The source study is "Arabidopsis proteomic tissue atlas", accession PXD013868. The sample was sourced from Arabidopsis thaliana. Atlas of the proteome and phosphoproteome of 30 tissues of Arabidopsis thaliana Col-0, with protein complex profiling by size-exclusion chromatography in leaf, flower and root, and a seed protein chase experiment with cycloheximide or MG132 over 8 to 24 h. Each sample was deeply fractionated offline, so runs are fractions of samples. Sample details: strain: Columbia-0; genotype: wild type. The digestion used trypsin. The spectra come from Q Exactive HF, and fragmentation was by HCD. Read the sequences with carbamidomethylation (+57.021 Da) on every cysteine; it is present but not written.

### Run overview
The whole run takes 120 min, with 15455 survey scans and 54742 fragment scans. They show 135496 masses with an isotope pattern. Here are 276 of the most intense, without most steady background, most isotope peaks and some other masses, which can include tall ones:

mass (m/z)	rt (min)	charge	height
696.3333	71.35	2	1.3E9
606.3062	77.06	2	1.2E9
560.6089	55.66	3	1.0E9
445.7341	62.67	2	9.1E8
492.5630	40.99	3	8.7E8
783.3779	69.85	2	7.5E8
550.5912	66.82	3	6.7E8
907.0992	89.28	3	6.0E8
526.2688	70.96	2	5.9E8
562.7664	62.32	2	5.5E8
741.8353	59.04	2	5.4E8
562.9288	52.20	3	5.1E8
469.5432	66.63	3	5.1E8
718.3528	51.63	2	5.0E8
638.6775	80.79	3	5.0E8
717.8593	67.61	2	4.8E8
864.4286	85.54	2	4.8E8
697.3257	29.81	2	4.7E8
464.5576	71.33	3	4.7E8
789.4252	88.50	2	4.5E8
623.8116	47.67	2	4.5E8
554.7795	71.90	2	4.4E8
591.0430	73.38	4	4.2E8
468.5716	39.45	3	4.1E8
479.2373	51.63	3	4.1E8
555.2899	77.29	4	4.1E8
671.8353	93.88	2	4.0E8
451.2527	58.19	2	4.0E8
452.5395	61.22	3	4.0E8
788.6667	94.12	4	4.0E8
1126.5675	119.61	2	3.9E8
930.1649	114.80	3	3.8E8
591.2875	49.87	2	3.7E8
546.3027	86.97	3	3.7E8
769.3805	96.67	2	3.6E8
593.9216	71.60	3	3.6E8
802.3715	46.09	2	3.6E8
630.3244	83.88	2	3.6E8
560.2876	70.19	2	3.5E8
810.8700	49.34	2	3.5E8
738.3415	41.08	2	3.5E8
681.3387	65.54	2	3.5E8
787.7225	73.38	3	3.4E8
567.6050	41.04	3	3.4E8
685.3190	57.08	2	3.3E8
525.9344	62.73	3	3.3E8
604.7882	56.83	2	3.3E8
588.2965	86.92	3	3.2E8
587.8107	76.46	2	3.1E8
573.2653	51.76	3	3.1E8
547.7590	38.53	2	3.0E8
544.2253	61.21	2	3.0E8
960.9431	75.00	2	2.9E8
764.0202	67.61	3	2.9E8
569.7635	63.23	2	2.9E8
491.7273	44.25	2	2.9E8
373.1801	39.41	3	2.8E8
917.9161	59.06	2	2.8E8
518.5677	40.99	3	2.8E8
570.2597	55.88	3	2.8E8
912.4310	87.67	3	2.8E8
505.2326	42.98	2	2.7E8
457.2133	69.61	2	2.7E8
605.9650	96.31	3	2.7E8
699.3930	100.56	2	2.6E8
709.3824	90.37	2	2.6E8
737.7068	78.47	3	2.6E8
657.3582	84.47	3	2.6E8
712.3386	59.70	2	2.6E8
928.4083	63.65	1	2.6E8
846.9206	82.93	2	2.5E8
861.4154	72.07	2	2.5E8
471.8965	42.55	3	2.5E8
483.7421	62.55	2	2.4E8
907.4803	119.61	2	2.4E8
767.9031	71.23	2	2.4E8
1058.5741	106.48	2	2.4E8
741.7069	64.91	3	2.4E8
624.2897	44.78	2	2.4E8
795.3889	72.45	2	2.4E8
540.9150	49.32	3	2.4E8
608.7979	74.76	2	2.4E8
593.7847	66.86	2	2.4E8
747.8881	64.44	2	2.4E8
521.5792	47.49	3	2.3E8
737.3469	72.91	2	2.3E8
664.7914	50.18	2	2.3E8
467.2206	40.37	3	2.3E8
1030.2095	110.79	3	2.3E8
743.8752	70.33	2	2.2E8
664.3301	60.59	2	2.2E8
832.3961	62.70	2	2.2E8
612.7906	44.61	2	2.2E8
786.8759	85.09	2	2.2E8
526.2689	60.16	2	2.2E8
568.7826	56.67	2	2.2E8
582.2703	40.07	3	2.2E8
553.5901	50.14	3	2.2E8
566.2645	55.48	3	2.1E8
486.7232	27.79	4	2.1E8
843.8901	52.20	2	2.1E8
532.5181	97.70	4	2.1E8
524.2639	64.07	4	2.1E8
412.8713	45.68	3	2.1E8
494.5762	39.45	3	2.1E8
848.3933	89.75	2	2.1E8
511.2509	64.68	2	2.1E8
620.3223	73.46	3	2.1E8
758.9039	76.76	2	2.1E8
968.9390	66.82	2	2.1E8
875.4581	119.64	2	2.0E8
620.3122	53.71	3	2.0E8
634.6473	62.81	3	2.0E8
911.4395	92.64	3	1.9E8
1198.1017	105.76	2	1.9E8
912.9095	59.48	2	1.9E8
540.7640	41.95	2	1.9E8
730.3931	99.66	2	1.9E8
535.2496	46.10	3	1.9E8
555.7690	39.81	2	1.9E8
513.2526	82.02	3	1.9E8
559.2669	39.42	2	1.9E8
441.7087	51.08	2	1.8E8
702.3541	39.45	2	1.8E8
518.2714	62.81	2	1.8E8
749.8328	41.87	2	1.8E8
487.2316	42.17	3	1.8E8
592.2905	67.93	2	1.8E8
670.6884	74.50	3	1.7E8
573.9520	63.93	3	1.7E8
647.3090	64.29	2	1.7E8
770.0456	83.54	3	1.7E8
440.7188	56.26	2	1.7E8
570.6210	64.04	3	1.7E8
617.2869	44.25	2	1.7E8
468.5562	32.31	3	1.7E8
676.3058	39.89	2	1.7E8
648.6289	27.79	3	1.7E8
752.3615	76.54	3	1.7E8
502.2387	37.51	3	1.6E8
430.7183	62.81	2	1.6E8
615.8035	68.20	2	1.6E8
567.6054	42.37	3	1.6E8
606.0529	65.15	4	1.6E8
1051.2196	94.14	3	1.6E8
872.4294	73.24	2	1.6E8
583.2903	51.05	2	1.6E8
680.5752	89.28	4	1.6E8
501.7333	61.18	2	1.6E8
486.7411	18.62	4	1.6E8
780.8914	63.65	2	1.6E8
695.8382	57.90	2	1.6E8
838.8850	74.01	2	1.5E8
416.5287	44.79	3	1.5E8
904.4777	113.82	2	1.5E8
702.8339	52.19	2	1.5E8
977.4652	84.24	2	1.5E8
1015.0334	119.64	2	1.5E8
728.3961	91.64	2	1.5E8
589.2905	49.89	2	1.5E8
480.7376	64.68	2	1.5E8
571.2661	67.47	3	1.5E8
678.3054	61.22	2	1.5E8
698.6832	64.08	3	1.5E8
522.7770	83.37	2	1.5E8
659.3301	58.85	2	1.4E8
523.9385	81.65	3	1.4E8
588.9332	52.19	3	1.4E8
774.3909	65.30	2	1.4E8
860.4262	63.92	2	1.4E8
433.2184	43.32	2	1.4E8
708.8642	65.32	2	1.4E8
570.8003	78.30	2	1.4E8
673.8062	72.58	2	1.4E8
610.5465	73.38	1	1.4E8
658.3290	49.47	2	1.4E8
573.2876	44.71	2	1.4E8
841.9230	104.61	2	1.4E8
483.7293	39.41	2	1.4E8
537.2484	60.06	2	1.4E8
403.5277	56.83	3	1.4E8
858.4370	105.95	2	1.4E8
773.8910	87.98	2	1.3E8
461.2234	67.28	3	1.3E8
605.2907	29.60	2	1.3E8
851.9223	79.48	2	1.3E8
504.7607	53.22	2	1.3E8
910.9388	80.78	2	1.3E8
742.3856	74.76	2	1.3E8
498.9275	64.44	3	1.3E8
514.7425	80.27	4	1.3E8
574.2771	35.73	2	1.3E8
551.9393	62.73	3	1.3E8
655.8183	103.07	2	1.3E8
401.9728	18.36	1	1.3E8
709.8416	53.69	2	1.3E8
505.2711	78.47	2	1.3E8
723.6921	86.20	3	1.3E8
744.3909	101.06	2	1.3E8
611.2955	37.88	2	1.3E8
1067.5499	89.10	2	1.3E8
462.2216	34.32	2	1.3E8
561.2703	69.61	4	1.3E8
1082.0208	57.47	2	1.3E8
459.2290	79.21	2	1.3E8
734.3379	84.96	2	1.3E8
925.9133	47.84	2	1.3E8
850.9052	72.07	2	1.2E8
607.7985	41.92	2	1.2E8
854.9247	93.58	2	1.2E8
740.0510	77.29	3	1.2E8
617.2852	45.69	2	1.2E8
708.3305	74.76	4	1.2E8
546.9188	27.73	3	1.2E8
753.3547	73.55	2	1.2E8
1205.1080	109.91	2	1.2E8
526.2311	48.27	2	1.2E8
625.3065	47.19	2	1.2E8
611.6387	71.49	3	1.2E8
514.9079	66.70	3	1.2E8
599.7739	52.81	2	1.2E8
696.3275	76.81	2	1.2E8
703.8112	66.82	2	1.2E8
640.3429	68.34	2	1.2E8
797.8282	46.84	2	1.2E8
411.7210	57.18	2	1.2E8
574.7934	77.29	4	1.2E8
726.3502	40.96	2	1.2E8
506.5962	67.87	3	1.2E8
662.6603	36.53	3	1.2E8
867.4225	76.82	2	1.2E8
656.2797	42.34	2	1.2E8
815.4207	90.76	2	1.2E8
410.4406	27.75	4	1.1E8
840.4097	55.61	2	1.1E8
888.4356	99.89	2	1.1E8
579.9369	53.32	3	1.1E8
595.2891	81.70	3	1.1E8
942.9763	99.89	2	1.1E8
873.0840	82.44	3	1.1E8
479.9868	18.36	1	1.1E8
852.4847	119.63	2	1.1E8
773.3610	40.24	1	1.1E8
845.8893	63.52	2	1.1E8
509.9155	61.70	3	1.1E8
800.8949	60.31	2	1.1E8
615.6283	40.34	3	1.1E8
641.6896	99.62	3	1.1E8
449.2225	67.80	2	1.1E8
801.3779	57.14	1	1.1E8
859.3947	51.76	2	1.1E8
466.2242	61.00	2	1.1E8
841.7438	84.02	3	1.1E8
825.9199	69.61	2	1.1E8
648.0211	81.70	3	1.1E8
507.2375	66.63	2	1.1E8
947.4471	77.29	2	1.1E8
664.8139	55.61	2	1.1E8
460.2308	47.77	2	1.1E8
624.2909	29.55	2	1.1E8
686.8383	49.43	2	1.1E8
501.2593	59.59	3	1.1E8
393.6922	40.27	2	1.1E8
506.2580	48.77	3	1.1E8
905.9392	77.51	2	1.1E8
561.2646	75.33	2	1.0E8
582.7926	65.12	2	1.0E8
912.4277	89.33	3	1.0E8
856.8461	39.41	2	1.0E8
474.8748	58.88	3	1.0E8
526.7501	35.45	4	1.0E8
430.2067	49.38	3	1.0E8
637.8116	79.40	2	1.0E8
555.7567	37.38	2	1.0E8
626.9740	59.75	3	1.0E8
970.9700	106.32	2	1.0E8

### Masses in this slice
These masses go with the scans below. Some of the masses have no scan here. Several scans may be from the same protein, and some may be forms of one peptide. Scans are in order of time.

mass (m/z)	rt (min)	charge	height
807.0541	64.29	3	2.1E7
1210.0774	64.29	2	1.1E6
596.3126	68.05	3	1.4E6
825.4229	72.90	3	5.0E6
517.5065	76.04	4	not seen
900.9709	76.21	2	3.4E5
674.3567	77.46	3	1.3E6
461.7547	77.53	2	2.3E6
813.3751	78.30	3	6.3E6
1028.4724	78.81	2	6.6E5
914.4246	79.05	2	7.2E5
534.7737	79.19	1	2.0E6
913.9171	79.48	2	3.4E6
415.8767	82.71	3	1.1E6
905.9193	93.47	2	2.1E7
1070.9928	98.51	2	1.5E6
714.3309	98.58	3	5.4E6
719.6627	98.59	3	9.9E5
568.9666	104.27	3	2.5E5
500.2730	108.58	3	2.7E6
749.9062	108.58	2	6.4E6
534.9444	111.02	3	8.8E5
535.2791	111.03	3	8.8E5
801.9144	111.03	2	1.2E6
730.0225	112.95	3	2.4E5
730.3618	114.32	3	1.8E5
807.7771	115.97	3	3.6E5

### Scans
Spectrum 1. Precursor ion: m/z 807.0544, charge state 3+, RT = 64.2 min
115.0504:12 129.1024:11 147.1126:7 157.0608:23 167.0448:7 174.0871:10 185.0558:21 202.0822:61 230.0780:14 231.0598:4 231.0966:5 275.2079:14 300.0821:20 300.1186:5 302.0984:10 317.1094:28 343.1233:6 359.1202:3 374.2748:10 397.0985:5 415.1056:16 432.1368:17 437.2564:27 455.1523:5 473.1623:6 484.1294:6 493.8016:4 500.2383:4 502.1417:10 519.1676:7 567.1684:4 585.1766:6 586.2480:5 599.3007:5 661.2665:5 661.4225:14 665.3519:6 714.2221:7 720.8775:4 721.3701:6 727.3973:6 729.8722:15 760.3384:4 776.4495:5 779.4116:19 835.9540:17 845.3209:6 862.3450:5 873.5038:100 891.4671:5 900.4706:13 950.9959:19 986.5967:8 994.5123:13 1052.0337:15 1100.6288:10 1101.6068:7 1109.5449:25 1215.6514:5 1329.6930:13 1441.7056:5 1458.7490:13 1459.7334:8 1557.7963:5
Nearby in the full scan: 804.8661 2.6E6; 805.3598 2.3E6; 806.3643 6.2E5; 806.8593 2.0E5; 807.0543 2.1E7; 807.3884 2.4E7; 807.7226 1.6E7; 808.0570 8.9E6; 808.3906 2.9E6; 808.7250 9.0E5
Interpretation: SNDDSTELVENDNLPDSSIVKK (prob. 99%)
Fragment ions: 147.1126 (y1), 275.2079 (y2), 374.2748 (y3), 661.4225 (y6), 776.4495 (y7), 873.5038 (y8), 437.2564 (y8 2+), 986.5967 (y9), 493.8016 (y9 2+), 1100.6288 (y10), 1215.6514 (y11), 1329.6930 (y12), 665.3519 (y12 2+), 1458.7490 (y13), 729.8722 (y13 2+), 1557.7963 (y14), 779.4116 (y14 2+), 835.9540 (y15 2+), 900.4706 (y16 2+), 950.9959 (y17 2+), 994.5123 (y18 2+), 1052.0337 (y19 2+), 1109.5449 (y20 2+), 202.0822 (b2), 317.1094 (b3), 432.1368 (b4), 519.1676 (b5), 862.3450 (b8), 129.1024 (y1-H2O), 1441.7056 (y13-NH3), 720.8775 (y13-H2O 2+), 721.3701 (y13-NH3 2+), 891.4671 (y16-H2O 2+), 185.0558 (b2-NH3), 300.0821 (b3-NH3), 415.1056 (b4-NH3), 502.1417 (b5-NH3), 845.3209 (b8-NH3), 174.0871 (a2), 230.0780 (internal ND), 231.0598 (internal DD), 231.0966 (internal TE), 300.1186 (internal PDS), 359.1202 (internal END), 473.1623 (internal ENDN), 500.2383 (internal PDSSI), 599.3007 (internal PDSSIV)

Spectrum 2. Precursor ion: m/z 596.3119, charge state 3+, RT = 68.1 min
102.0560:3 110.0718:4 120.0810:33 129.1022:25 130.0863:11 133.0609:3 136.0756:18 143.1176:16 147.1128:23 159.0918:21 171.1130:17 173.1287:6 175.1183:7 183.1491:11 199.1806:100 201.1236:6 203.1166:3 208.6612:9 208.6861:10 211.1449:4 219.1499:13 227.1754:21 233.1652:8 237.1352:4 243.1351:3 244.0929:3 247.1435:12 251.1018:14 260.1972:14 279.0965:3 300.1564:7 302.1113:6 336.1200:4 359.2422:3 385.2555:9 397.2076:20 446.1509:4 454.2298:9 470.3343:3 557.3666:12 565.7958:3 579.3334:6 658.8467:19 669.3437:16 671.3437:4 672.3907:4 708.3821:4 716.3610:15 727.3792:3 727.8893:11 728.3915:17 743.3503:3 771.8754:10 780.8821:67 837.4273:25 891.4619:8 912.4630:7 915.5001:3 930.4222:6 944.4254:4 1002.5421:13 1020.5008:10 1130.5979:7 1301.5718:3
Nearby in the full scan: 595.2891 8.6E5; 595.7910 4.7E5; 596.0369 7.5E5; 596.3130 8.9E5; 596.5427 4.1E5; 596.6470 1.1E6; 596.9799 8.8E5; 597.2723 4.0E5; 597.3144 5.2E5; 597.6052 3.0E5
Interpretation: LIEDWQSDKDSPIIK (prob. 99%)
Fragment ions: 147.1128 (y1), 260.1972 (y2), 470.3343 (y4), 557.3666 (y5), 672.3907 (y6), 1002.5421 (y9), 1130.5979 (y10), 658.8467 (y11 2+), 716.3610 (y12 2+), 780.8821 (y13 2+), 837.4273 (y14 2+), 227.1754 (b2), 129.1022 (y1-H2O), 130.0863 (y1-NH3), 771.8754 (y13-H2O 2+), 199.1806 (a2), 183.1491 (internal PI-CO), 211.1449 (internal PI), 243.1351 (internal IE), 302.1113 (internal DW), 102.0560 (E immonium), 159.0918 (W immonium)

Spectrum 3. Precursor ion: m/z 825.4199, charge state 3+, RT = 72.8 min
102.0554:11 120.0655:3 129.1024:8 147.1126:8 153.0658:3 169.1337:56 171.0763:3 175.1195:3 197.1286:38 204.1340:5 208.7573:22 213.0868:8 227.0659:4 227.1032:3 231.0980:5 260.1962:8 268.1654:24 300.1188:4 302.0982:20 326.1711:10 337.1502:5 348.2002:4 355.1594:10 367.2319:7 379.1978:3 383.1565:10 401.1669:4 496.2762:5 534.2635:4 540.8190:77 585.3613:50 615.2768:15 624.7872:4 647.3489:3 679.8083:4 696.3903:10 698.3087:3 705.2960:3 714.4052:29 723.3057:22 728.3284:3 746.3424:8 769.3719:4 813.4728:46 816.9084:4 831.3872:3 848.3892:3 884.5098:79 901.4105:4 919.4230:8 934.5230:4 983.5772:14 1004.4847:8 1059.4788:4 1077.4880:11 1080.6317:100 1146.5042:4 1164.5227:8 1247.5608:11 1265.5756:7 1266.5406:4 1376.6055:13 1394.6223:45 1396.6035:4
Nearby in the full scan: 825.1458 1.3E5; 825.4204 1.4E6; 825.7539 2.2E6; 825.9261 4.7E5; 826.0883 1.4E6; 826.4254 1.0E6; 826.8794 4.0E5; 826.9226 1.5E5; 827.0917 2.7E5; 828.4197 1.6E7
Interpretation: EDGVQGHPVSASTEPVAVEPDILK (prob. 99%)
Fragment ions: 147.1126 (y1), 260.1962 (y2), 585.3613 (y5), 714.4052 (y6), 813.4728 (y7), 884.5098 (y8), 983.5772 (y9), 1080.6317 (y10), 540.8190 (y10 2+), 302.0982 (b3), 401.1669 (b4), 723.3057 (b7), 919.4230 (b9), 1077.4880 (b11), 1164.5227 (b12), 1265.5756 (b13), 1394.6223 (b14), 746.3424 (b15 2+), 831.3872 (b17 2+), 129.1024 (y1-H2O), 696.3903 (y6-H2O), 647.3489 (y12-NH3 2+), 227.0659 (b2-H2O), 383.1565 (b4-H2O), 705.2960 (b7-H2O), 901.4105 (b9-H2O), 1059.4788 (b11-H2O), 1247.5608 (b13-H2O), 1376.6055 (b14-H2O), 102.0554 (a1), 169.1337 (internal PV-CO), 197.1286 (internal PV), 213.0868 (internal PD), 227.1032 (internal EP), 231.0980 (internal TE), 268.1654 (internal PVA), 326.1711 (internal EPV), 367.2319 (internal PVAV), 496.2762 (internal PVAVE)

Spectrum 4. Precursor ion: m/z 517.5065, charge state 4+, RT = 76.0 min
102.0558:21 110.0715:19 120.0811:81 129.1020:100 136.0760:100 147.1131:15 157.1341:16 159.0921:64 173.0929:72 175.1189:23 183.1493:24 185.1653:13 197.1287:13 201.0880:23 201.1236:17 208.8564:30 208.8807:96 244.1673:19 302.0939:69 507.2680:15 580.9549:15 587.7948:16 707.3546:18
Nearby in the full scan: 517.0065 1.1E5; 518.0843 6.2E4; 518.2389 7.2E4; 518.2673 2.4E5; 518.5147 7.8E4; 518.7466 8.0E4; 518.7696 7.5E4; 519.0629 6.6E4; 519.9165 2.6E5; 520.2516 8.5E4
Interpretation: none found

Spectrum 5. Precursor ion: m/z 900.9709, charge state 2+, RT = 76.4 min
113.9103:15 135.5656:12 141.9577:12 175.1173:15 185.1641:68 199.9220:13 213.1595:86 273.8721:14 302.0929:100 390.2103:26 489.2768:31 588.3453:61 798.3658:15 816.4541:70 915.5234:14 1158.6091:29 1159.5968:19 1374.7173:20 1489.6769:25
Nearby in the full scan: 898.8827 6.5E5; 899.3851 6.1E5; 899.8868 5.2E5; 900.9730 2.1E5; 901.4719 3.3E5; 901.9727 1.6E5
Interpretation: IVVDSENEVDIVVQSR (prob. 99%)
Fragment ions: 175.1173 (y1), 390.2103 (y3), 489.2768 (y4), 588.3453 (y5), 816.4541 (y7), 915.5234 (y8), 1158.6091 (y10), 213.1595 (b2), 185.1641 (a2)

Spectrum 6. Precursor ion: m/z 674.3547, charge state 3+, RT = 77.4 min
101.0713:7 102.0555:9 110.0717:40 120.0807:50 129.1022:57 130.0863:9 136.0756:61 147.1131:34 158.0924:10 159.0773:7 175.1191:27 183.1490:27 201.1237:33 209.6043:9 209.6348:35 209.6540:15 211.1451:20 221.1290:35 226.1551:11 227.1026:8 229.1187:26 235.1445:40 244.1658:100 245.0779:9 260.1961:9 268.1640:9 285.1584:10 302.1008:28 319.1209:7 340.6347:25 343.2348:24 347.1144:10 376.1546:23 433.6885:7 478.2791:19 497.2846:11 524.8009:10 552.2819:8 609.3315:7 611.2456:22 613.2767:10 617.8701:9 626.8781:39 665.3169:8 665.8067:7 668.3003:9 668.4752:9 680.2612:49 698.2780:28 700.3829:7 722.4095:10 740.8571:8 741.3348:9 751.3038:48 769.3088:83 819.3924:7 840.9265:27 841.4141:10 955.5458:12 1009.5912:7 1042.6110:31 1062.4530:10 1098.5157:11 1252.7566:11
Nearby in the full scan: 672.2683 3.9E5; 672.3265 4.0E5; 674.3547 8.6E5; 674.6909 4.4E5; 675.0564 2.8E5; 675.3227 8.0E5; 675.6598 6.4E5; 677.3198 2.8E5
Interpretation: HDASEASAPLGTSEIVLVPK (prob. 90%)
Fragment ions: 147.1131 (y1), 244.1658 (y2), 343.2348 (y3), 668.4752 (y6), 1042.6110 (y10), 1252.7566 (y12), 626.8781 (y12 2+), 611.2456 (b6), 698.2780 (b7), 769.3088 (b8), 433.6885 (b9 2+), 129.1022 (y1-H2O), 130.0863 (y1-NH3), 226.1551 (y2-H2O), 617.8701 (y12-H2O 2+), 680.2612 (b7-H2O), 340.6347 (b7-H2O 2+), 751.3038 (b8-H2O), 376.1546 (b8-H2O 2+), 668.3003 (b14-H2O 2+), 159.0773 (internal AS), 183.1490 (internal PL-CO), 211.1451 (internal PL), 268.1640 (internal PLG), 102.0555 (E immonium), 110.0717 (H immonium)

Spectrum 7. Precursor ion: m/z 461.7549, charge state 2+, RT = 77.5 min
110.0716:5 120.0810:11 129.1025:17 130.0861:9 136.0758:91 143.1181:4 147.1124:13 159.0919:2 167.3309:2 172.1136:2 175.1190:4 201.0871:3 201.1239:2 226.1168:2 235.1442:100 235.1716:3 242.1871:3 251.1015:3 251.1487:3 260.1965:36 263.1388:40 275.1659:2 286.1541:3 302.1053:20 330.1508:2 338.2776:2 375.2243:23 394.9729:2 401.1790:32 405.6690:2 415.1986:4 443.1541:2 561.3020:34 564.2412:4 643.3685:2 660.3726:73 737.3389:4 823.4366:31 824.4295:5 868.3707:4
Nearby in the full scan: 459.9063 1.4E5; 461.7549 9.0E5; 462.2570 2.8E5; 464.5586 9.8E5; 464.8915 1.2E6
Interpretation: VYVWDLK (prob. 99%)
Fragment ions: 147.1124 (y1), 260.1965 (y2), 375.2243 (y3), 561.3020 (y4), 660.3726 (y5), 823.4366 (y6), 263.1388 (b2), 129.1025 (y1-H2O), 130.0861 (y1-NH3), 242.1871 (y2-H2O), 235.1442 (a2), 286.1541 (internal VW), 401.1790 (internal VWD), 415.1986 (internal WDL), 564.2412 (internal YVWD), 136.0758 (Y immonium), 159.0919 (W immonium)

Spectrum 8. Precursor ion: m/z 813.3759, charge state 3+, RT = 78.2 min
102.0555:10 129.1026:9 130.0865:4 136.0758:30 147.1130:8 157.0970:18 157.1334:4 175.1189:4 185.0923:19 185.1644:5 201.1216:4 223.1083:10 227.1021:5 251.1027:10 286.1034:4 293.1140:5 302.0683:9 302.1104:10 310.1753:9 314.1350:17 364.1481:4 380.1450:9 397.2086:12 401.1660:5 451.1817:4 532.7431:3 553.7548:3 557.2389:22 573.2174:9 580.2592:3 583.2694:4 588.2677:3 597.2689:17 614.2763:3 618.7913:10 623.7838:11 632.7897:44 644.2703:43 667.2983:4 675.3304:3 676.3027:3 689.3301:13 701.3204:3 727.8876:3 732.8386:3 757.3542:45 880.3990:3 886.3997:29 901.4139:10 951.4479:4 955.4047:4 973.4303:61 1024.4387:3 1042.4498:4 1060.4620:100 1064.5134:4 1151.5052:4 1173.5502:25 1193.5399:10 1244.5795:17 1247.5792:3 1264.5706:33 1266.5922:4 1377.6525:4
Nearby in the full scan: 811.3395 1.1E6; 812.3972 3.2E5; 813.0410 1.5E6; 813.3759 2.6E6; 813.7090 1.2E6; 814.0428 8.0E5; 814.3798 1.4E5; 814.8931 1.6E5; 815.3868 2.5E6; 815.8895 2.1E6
Interpretation: SPESGDKISYEALSSEISCSYK selected as M+1 (prob. 99%)
Fragment ions: 147.1130 (y1), 310.1753 (y2), 397.2086 (y3), 557.2389 (y4), 644.2703 (y5), 757.3542 (y6), 886.3997 (y7), 973.4303 (y8), 1060.4620 (y9), 1173.5502 (y10), 1244.5795 (y11), 185.0923 (b2), 314.1350 (b3), 401.1660 (b4), 573.2174 (b6), 532.7431 (b10 2+), 1193.5399 (b11), 597.2689 (b11 2+), 1264.5706 (b12), 632.7897 (b12 2+), 1377.6525 (b13), 689.3301 (b13 2+), 732.8386 (b14 2+), 129.1026 (y1-H2O), 130.0865 (y1-NH3), 1042.4498 (y9-H2O), 614.2763 (y11-NH3 2+), 588.2677 (b11-H2O 2+), 623.7838 (b12-H2O 2+), 157.0970 (a2), 201.1216 (internal IS), 223.1083 (internal SY-CO), 227.1021 (internal PE), 251.1027 (internal SY), 293.1140 (internal YE), 364.1481 (internal YEA), 380.1450 (internal SYE), 451.1817 (internal SYEA), 102.0555 (E immonium), 136.0758 (Y immonium)

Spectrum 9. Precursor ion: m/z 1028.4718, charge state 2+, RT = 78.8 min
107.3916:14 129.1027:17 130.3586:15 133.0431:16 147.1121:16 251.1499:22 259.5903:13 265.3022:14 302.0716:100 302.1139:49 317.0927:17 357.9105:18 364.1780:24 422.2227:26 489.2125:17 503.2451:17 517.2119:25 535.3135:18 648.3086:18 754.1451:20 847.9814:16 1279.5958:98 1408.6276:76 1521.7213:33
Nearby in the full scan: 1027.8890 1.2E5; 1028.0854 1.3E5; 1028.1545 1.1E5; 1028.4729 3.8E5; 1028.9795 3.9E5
Interpretation: SSCSILEGDNSLEELSTSK (prob. 90%)
Fragment ions: 147.1121 (y1), 422.2227 (y4), 1279.5958 (y12), 1408.6276 (y13), 1521.7213 (y14), 129.1027 (y1-H2O), 317.0927 (b3-H2O), 133.0431 (C(cam) immonium)

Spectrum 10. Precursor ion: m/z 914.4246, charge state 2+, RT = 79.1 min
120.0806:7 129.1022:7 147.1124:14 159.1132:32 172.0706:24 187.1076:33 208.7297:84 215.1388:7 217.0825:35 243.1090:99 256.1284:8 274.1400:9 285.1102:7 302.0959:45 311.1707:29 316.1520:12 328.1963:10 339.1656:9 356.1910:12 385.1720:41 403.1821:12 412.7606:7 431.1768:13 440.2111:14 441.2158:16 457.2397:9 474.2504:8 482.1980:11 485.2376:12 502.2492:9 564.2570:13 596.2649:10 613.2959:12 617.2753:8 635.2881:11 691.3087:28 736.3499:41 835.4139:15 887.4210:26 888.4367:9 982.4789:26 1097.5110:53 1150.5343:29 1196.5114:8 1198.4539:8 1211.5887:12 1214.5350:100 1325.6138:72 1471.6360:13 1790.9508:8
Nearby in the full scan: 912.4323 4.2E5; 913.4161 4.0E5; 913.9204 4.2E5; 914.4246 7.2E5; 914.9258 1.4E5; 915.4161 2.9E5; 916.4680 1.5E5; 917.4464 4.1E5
Interpretation: GNALEQPDDPVSYFM(ox)K selected as M+1 (prob. 90%)
Fragment ions: 147.1124 (y1), 441.2158 (y3), 691.3087 (y5), 887.4210 (y7), 1214.5350 (y10), 1471.6360 (y12), 172.0706 (b2), 243.1090 (b3), 356.1910 (b4), 485.2376 (b5), 613.2959 (b6), 129.1022 (y1-H2O), 1150.5343 (y10-CH4SO), 1196.5114 (y10-H2O), 339.1656 (b4-NH3), 596.2649 (b6-NH3), 328.1963 (a4), 457.2397 (a5), 120.0806 (F immonium)

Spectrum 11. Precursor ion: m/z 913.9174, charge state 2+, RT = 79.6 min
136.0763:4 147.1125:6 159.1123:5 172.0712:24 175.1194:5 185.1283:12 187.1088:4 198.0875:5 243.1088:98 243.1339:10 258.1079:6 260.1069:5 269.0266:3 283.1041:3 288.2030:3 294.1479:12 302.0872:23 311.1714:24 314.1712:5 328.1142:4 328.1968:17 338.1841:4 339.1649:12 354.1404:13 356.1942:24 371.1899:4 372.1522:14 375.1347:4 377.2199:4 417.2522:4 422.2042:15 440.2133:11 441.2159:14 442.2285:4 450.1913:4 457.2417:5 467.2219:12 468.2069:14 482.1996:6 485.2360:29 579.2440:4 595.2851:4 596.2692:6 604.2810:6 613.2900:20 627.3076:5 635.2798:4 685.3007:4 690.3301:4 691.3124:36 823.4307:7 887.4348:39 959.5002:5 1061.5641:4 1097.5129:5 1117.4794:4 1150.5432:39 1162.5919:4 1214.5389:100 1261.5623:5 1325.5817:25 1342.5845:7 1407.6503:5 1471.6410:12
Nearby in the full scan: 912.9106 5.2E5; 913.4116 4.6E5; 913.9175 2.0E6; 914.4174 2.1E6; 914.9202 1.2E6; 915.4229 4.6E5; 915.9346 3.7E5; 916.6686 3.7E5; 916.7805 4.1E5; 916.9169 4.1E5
Interpretation: GNALEQPDDPVSYFM(ox)K (prob. 99%)
Fragment ions: 147.1125 (y1), 294.1479 (y2), 441.2159 (y3), 604.2810 (y4), 691.3124 (y5), 887.4348 (y7), 1117.4794 (y9), 1214.5389 (y10), 1342.5845 (y11), 1471.6410 (y12), 172.0712 (b2), 243.1088 (b3), 356.1942 (b4), 485.2360 (b5), 613.2900 (b6), 377.2199 (y3-CH4SO), 823.4307 (y7-CH4SO), 1150.5432 (y10-CH4SO), 1325.5817 (y11-NH3), 1407.6503 (y12-CH4SO), 338.1841 (b4-H2O), 339.1649 (b4-NH3), 467.2219 (b5-H2O), 468.2069 (b5-NH3), 595.2851 (b6-H2O), 596.2692 (b6-NH3), 328.1968 (a4), 457.2417 (a5), 159.1123 (internal VS-CO), 185.1283 (internal AL), 187.1088 (internal VS), 243.1339 (internal LE), 258.1079 (internal EQ), 314.1712 (internal ALE), 328.1142 (internal PDD), 371.1899 (internal LEQ), 442.2285 (internal ALEQ), 136.0763 (Y immonium)

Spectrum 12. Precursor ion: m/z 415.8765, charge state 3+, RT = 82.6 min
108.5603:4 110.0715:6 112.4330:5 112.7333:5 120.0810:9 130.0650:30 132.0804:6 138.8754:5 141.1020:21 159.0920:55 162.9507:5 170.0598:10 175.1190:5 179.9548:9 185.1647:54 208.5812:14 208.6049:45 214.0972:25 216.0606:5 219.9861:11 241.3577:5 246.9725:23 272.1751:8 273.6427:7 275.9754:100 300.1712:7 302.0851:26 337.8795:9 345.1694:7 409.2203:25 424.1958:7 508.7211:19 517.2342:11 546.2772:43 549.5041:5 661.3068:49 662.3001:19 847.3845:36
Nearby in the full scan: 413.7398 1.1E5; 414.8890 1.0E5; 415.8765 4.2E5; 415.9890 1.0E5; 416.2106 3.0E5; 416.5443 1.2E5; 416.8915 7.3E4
Interpretation: VLWWDHSFR (prob. 99%)
Fragment ions: 175.1190 (y1), 409.2203 (y3), 546.2772 (y4), 273.6427 (y4 2+), 661.3068 (y5), 847.3845 (y6), 424.1958 (y6 2+), 517.2342 (y7 2+), 508.7211 (y7-NH3 2+), 185.1647 (a2), 272.1751 (internal LW-CO), 300.1712 (internal LW), 110.0715 (H immonium), 120.0810 (F immonium), 159.0920 (W immonium)

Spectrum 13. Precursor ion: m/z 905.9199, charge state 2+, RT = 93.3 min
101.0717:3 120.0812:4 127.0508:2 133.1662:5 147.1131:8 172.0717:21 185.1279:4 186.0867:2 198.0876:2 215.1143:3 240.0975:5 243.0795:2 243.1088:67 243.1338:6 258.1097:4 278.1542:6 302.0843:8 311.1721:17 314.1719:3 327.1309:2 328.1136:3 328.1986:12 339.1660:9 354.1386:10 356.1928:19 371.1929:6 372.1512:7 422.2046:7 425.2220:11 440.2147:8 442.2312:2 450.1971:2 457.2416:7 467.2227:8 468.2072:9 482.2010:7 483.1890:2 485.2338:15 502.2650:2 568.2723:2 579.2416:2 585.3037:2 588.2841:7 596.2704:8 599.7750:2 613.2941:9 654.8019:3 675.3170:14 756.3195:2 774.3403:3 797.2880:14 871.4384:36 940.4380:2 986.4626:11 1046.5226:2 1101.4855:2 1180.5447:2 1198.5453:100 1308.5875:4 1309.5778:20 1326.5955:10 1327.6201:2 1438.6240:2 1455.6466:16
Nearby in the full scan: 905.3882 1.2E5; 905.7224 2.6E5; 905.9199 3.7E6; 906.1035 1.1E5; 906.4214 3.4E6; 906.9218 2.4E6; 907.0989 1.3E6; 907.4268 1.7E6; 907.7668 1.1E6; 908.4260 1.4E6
Against scan 11, the neutral mass is about 16.00 Da lighter. Recurring here: scan 11's b2, b3, b4, b5, b6 and y1. Shifted by that mass: scan 11's y2 to 278.1542, y3 to 425.2220, y4 to 588.2841, y5 to 675.3170, y7 to 871.4384.
Interpretation: GNALEQPDDPVSYFMK (prob. 99%)
Fragment ions: 147.1131 (y1), 278.1542 (y2), 425.2220 (y3), 588.2841 (y4), 675.3170 (y5), 871.4384 (y7), 986.4626 (y8), 1101.4855 (y9), 1198.5453 (y10), 599.7750 (y10 2+), 1326.5955 (y11), 1455.6466 (y12), 172.0717 (b2), 243.1088 (b3), 356.1928 (b4), 485.2338 (b5), 613.2941 (b6), 1180.5447 (y10-H2O), 1308.5875 (y11-H2O), 1309.5778 (y11-NH3), 654.8019 (y11-H2O 2+), 1438.6240 (y12-NH3), 339.1660 (b4-NH3), 467.2227 (b5-H2O), 468.2072 (b5-NH3), 596.2704 (b6-NH3), 215.1143 (a3), 328.1986 (a4), 457.2416 (a5), 185.1279 (internal AL), 186.0867 (internal NA), 240.0975 (internal EQ-H2O), 243.1338 (internal LE), 258.1097 (internal EQ), 314.1719 (internal ALE), 328.1136 (internal PDD), 371.1929 (internal LEQ), 442.2312 (internal ALEQ), 101.0717 (Q immonium), 120.0812 (F immonium)

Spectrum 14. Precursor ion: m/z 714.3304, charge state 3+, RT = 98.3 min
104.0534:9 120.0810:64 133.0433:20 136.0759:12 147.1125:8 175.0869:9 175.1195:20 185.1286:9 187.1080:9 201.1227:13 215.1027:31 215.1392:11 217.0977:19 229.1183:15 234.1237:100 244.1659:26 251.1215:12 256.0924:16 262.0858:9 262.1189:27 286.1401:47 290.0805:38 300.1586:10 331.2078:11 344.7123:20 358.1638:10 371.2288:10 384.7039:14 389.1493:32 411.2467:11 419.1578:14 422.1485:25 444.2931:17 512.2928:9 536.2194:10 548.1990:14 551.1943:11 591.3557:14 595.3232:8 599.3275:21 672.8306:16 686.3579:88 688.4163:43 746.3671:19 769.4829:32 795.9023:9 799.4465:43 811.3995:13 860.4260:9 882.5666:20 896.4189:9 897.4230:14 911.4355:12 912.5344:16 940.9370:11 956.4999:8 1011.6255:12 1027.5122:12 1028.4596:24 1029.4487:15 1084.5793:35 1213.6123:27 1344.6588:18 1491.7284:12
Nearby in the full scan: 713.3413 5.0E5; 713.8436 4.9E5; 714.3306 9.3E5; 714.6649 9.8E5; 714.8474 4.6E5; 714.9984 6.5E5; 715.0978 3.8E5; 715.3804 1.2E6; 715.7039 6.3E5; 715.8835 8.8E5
Interpretation: NFCEVFMEGDLLSSTHVR (prob. 99%)
Fragment ions: 175.1195 (y1), 411.2467 (y3), 512.2928 (y4), 599.3275 (y5), 686.3579 (y6), 799.4465 (y7), 912.5344 (y8), 1084.5793 (y10), 1213.6123 (y11), 1344.6588 (y12), 672.8306 (y12 2+), 1491.7284 (y13), 746.3671 (y13 2+), 795.9023 (y14 2+), 860.4260 (y15 2+), 262.1189 (b2), 422.1485 (b3), 551.1943 (b4), 234.1237 (a2), 201.1227 (internal LS), 229.1183 (internal EV), 262.0858 (internal CE-CO), 286.1401 (internal GDL), 290.0805 (internal CE), 389.1493 (internal CEV), 536.2194 (internal FCEV), 104.0534 (M immonium), 120.0810 (F immonium), 133.0433 (C(cam) immonium)

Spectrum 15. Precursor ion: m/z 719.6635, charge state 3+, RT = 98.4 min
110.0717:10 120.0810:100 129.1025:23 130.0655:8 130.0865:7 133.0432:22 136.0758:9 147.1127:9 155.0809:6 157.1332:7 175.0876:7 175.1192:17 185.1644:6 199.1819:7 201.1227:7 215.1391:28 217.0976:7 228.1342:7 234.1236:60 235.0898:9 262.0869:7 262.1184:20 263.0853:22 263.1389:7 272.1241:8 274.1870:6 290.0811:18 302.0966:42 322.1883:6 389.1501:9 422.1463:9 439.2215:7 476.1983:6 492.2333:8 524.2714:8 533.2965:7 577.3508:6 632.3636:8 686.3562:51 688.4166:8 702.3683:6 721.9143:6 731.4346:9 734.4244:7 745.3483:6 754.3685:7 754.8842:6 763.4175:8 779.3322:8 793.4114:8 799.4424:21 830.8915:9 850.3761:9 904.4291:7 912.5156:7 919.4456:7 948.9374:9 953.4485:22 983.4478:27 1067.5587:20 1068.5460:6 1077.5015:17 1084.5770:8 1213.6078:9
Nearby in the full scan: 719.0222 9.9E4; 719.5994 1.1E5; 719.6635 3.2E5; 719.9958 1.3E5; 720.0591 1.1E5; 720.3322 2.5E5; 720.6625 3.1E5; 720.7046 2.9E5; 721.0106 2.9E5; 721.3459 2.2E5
Against scan 14, this peptide measures about 16.00 Da heavier. The peaks in common include scan 14's b2, b3, y1, y6, y7, y8, y10 and y11. Shifted by that mass, divided by the ion's charge: that scan's y13 2+ to 754.3685.
Interpretation: NFCEVFM(ox)EGDLLSSTHVR (prob. 99%)
Fragment ions: 175.1192 (y1), 274.1870 (y2), 686.3562 (y6), 799.4424 (y7), 912.5156 (y8), 1084.5770 (y10), 1213.6078 (y11), 754.3685 (y13 2+), 262.1184 (b2), 422.1463 (b3), 1067.5587 (y10-NH3), 745.3483 (y13-H2O 2+), 234.1236 (a2), 201.1227 (internal LS), 262.0869 (internal CE-CO), 290.0811 (internal CE), 302.0966 (internal EGD), 389.1501 (internal CEV), 110.0717 (H immonium), 120.0810 (F immonium), 133.0432 (C(cam) immonium)

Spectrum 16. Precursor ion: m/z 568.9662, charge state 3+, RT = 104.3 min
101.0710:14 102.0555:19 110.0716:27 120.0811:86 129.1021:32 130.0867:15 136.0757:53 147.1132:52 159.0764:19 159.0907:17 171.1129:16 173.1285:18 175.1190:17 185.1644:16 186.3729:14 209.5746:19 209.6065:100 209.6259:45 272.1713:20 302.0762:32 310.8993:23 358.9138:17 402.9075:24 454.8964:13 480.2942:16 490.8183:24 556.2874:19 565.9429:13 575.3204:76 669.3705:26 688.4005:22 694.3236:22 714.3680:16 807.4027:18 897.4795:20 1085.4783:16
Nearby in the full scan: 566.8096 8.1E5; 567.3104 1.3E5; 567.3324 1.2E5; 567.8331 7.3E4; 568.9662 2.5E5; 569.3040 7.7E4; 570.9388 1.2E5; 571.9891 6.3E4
Interpretation: VATHFLVELM(ox)DWVK selected as M+1 (prob. 70%) / VATHFLVELMDW(ox)VK selected as M+1 (prob. 20%)
The doubt is over which residue is modified.
Fragment ions, assuming the first: 147.1132 (y1), 694.3236 (y5), 807.4027 (y6), 171.1129 (b2), 556.2874 (b5), 669.3705 (b6), 897.4795 (b8), 129.1021 (y1-H2O), 130.0867 (y1-NH3), 102.0555 (E immonium), 110.0716 (H immonium), 120.0811 (F immonium), 159.0907 (W immonium)

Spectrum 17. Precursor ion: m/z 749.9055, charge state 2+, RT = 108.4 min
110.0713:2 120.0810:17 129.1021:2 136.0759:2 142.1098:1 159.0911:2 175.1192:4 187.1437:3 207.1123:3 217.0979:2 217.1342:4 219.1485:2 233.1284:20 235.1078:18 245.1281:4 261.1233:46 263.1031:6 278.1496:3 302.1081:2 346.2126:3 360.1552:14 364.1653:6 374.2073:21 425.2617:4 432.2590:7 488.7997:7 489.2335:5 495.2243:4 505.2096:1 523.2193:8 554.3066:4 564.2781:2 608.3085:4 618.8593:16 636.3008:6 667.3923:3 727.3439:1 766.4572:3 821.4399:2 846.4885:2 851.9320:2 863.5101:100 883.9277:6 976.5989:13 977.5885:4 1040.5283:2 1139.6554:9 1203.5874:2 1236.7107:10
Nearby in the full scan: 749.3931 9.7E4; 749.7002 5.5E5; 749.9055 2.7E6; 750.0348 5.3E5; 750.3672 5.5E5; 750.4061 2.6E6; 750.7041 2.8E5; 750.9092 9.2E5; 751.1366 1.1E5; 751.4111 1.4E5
Interpretation: DFPYLPVLEHLR (prob. 99%)
Fragment ions: 175.1192 (y1), 425.2617 (y3), 554.3066 (y4), 667.3923 (y5), 766.4572 (y6), 863.5101 (y7), 432.2590 (y7 2+), 976.5989 (y8), 488.7997 (y8 2+), 1139.6554 (y9), 1236.7107 (y10), 618.8593 (y10 2+), 263.1031 (b2), 360.1552 (b3), 523.2193 (b4), 636.3008 (b5), 846.4885 (y7-NH3), 505.2096 (b4-H2O), 235.1078 (a2), 495.2243 (a4), 608.3085 (a5), 217.1342 (internal FP-CO), 233.1284 (internal PY-CO), 245.1281 (internal FP), 261.1233 (internal PY), 374.2073 (internal PYL), 110.0713 (H immonium), 120.0810 (F immonium), 136.0759 (Y immonium)

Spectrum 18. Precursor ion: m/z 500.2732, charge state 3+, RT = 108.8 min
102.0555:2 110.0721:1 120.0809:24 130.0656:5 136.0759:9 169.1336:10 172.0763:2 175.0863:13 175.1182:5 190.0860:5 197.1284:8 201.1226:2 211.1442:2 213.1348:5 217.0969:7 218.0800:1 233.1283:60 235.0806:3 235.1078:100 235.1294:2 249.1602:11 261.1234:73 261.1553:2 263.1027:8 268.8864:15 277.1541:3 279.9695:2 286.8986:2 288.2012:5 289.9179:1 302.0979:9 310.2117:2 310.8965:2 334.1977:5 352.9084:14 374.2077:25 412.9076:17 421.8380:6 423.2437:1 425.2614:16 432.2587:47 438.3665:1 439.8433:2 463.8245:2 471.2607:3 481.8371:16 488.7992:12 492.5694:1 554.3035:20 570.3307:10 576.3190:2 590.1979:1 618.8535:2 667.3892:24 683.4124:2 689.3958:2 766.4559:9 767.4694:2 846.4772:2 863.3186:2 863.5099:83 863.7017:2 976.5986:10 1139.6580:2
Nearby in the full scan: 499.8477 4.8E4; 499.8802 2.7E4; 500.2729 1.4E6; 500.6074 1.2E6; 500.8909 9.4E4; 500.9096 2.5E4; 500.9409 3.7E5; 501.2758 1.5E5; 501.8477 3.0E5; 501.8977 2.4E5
Same neutral mass as scan 17, at another charge and at about the same time. The peaks in common include scan 17's y5, y6, y7, y7 2+, y8, y8 2+, y9 and y10 2+.
Interpretation: DFPYLPVLEHLR (prob. 99%)
Fragment ions: 175.1182 (y1), 288.2012 (y2), 425.2614 (y3), 213.1348 (y3 2+), 554.3035 (y4), 667.3892 (y5), 334.1977 (y5 2+), 766.4559 (y6), 863.5099 (y7), 432.2587 (y7 2+), 976.5986 (y8), 488.7992 (y8 2+), 1139.6580 (y9), 570.3307 (y9 2+), 618.8535 (y10 2+), 412.9076 (y10 3+), 263.1027 (b2), 846.4772 (y7-NH3), 235.1078 (a2), 169.1336 (internal PV-CO), 197.1284 (internal PV), 211.1442 (internal LP), 233.1283 (internal PY-CO), 249.1602 (internal YL-CO), 261.1234 (internal PY), 277.1541 (internal YL), 310.2117 (internal LPV), 374.2077 (internal PYL), 471.2607 (internal PYLP), 683.4124 (internal PYLPVL), 689.3958 (internal PVLEHL), 102.0555 (E immonium), 110.0721 (H immonium), 120.0809 (F immonium), 136.0759 (Y immonium)

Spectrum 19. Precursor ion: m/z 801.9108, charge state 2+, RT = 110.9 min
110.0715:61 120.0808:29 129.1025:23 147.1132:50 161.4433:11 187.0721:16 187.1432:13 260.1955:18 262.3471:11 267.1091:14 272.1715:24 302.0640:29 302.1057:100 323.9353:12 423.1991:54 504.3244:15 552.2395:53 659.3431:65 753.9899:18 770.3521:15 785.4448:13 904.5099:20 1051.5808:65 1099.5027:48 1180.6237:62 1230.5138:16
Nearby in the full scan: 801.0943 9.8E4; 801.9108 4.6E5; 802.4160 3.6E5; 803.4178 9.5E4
Interpretation: DAVHEFATLDMLLK (prob. 99%)
Fragment ions: 147.1132 (y1), 260.1955 (y2), 504.3244 (y4), 904.5099 (y8), 1051.5808 (y9), 1180.6237 (y10), 659.3431 (y11 2+), 187.0721 (b2), 423.1991 (b4), 552.2395 (b5), 770.3521 (b7), 1099.5027 (b10), 129.1025 (y1-H2O), 267.1091 (internal HE), 110.0715 (H immonium), 120.0808 (F immonium)

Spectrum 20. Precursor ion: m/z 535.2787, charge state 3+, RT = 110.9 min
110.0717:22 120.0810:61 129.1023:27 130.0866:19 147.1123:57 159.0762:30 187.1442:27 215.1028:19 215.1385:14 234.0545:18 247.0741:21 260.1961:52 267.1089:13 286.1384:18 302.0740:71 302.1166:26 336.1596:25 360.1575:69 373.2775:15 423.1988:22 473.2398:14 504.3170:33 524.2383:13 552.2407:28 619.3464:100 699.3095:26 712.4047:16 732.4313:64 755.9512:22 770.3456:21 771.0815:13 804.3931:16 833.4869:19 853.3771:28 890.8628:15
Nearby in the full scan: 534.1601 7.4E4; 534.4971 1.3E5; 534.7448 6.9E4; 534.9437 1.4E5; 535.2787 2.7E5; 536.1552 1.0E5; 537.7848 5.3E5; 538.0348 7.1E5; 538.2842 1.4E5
Interpretation: DAVHEFATLDMLLK selected as M+1 (prob. 99%)
Fragment ions: 147.1123 (y1), 260.1961 (y2), 373.2775 (y3), 187.1442 (y3 2+), 504.3170 (y4), 619.3464 (y5), 732.4313 (y6), 833.4869 (y7), 286.1384 (b3), 423.1988 (b4), 552.2407 (b5), 699.3095 (b6), 770.3456 (b7), 129.1023 (y1-H2O), 130.0866 (y1-NH3), 853.3771 (b8-H2O), 159.0762 (a2), 215.1385 (internal TL), 247.0741 (internal DM), 267.1089 (internal HE), 360.1575 (internal LDM), 473.2398 (internal LDML), 110.0717 (H immonium), 120.0810 (F immonium)

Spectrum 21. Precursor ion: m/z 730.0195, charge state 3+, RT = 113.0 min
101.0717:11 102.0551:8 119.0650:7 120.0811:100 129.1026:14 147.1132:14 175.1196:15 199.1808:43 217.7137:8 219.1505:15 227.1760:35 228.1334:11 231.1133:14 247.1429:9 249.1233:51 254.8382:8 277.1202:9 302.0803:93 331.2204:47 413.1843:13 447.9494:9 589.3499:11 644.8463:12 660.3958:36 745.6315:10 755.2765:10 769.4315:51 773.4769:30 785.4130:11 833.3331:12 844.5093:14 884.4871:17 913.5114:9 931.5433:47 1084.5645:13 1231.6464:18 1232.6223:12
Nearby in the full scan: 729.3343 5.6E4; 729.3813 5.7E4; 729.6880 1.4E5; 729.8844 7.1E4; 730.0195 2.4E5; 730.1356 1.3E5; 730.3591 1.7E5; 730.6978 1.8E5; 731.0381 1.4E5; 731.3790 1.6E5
Interpretation: EFPKDESM(ox)EFSALASLLEK selected as M+1 (prob. 90%)
Fragment ions: 147.1132 (y1), 589.3499 (y5), 660.3958 (y6), 773.4769 (y7), 844.5093 (y8), 931.5433 (y9), 277.1202 (b2), 129.1026 (y1-H2O), 102.0551 (a1), 249.1233 (a2), 120.0811 (F immonium)

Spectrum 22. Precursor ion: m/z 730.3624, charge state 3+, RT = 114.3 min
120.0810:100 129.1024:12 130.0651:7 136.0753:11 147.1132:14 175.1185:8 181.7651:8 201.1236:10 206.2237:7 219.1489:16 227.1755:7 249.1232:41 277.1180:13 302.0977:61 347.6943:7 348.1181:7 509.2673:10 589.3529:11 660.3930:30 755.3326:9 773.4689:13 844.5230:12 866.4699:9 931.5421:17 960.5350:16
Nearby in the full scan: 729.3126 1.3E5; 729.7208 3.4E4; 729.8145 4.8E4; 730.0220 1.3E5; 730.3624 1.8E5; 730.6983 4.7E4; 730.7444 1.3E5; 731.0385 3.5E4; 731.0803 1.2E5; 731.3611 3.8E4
Interpretation: EFPKDESM(ox)EFSALASLLEK selected as M+2 (prob. 90%)
Fragment ions: 147.1132 (y1), 589.3529 (y5), 660.3930 (y6), 773.4689 (y7), 844.5230 (y8), 931.5421 (y9), 277.1180 (b2), 129.1024 (y1-H2O), 755.3326 (b13-H2O 2+), 249.1232 (a2), 201.1236 (internal SL), 227.1755 (internal LL), 120.0810 (F immonium)

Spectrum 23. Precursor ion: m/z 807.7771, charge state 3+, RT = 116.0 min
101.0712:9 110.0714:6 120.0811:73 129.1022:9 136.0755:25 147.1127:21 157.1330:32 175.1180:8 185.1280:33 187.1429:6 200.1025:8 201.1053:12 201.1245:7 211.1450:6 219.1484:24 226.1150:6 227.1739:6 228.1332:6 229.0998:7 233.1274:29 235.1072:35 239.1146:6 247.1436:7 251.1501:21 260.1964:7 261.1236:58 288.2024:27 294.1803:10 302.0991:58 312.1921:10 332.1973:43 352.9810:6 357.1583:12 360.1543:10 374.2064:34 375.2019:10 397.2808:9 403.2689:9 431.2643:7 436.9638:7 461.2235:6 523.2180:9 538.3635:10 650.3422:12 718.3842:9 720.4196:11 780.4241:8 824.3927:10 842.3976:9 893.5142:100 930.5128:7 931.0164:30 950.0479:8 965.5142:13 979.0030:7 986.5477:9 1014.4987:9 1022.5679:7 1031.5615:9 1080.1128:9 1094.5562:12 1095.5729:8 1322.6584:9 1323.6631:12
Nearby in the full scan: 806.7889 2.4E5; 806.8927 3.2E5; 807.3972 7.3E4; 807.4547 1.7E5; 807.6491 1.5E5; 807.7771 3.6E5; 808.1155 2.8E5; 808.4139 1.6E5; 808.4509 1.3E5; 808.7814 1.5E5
Compared with scan 18, the neutral mass is about 922.51 Da heavier. Shifted by that mass, divided by the ion's charge: that scan's y7 2+ to 893.5142 (y15 2+ here), y8 2+ to 950.0479 (y16 2+ here), y10 2+ to 1080.1128 (y18 2+ here).
Interpretation: DFPYLPVLEHLRVEENPLLK (prob. 85%)
Fragment ions: 147.1127 (y1), 260.1964 (y2), 187.1429 (y3 2+), 893.5142 (y15 2+), 950.0479 (y16 2+), 1080.1128 (y18 2+), 360.1543 (b3), 523.2180 (b4), 129.1022 (y1-H2O), 235.1072 (a2), 374.2064 (internal PYL), 110.0714 (H immonium), 120.0811 (F immonium), 136.0755 (Y immonium)
Probable second peptide in the scan: ALFVQPTLLLLDEPTNHLDLR/3 at m/z 806.79, with 175.1180 (y1), 185.1280 (b2), 288.2024 (y2), 332.1973 (b3), 431.2643 (b4), 965.5142 (y8), 1094.5562 (y9)

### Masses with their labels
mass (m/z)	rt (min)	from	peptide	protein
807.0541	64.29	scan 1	SNDDSTELVENDNLPDSSIVKK	MSJ1.26
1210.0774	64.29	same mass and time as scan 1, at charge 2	SNDDSTELVENDNLPDSSIVKK	MSJ1.26
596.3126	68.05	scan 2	LIEDWQSDKDSPIIK	MSJ1.26
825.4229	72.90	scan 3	EDGVQGHPVSASTEPVAVEPDILK	AIR9
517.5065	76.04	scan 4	not assigned	-
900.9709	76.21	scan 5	IVVDSENEVDIVVQSR	AIR9
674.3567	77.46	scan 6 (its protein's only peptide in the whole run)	HDASEASAPLGTSEIVLVPK	RAPTOR1 (rests on one peptide)
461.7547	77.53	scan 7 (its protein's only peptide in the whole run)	VYVWDLK	FIE (rests on one peptide)
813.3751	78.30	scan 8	SPESGDKISYEALSSEISCSYK selected as M+1	AIR9
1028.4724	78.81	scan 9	SSCSILEGDNSLEELSTSK	AIR9
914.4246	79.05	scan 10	GNALEQPDDPVSYFM(ox)K selected as M+1	MSJ1.26
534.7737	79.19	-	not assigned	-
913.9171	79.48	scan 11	GNALEQPDDPVSYFM(ox)K	MSJ1.26
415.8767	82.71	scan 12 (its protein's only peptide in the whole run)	VLWWDHSFR	hypothetical protein (A0A7G2ERH4) (rests on one peptide)
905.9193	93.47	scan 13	GNALEQPDDPVSYFMK	MSJ1.26
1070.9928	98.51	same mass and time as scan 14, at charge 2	NFCEVFMEGDLLSSTHVR	MSJ1.26
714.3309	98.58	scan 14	NFCEVFMEGDLLSSTHVR	MSJ1.26
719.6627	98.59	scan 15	NFCEVFM(ox)EGDLLSSTHVR	MSJ1.26
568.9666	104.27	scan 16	VATHFLVELM(ox)DWVK selected as M+1 (site uncertain)	MSJ1.26
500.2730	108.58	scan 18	DFPYLPVLEHLR	AIR9
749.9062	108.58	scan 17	DFPYLPVLEHLR	AIR9
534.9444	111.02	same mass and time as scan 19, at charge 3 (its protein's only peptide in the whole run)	DAVHEFATLDMLLK	CXE16 (rests on one peptide)
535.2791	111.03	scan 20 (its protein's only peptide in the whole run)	DAVHEFATLDMLLK selected as M+1	CXE16 (rests on one peptide)
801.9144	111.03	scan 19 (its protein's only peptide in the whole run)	DAVHEFATLDMLLK	CXE16 (rests on one peptide)
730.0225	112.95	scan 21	EFPKDESM(ox)EFSALASLLEK selected as M+1	MSJ1.26
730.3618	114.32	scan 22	EFPKDESM(ox)EFSALASLLEK selected as M+2	MSJ1.26
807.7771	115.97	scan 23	DFPYLPVLEHLRVEENPLLK	AIR9

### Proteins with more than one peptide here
- Scans 1, 2, 10, 11, 13, 14, 15, 16, 21 and 22: 6 peptides of DNA polymerase V family (MSJ1.26, Q9FGF4). These scans cover residues 7-28, 266-280, 446-463, 509-522, 722-737 and 1067-1085 of its 1306 residues.
- Scans 3, 5, 8, 9, 17, 18 and 23: 6 peptides of 187-kDa microtubule-associated protein AIR9 (AIR9, F4IIU4). These scans cover residues 398-417, 824-842, 1422-1443, 1558-1581 and 1663-1678 of its 1708 residues.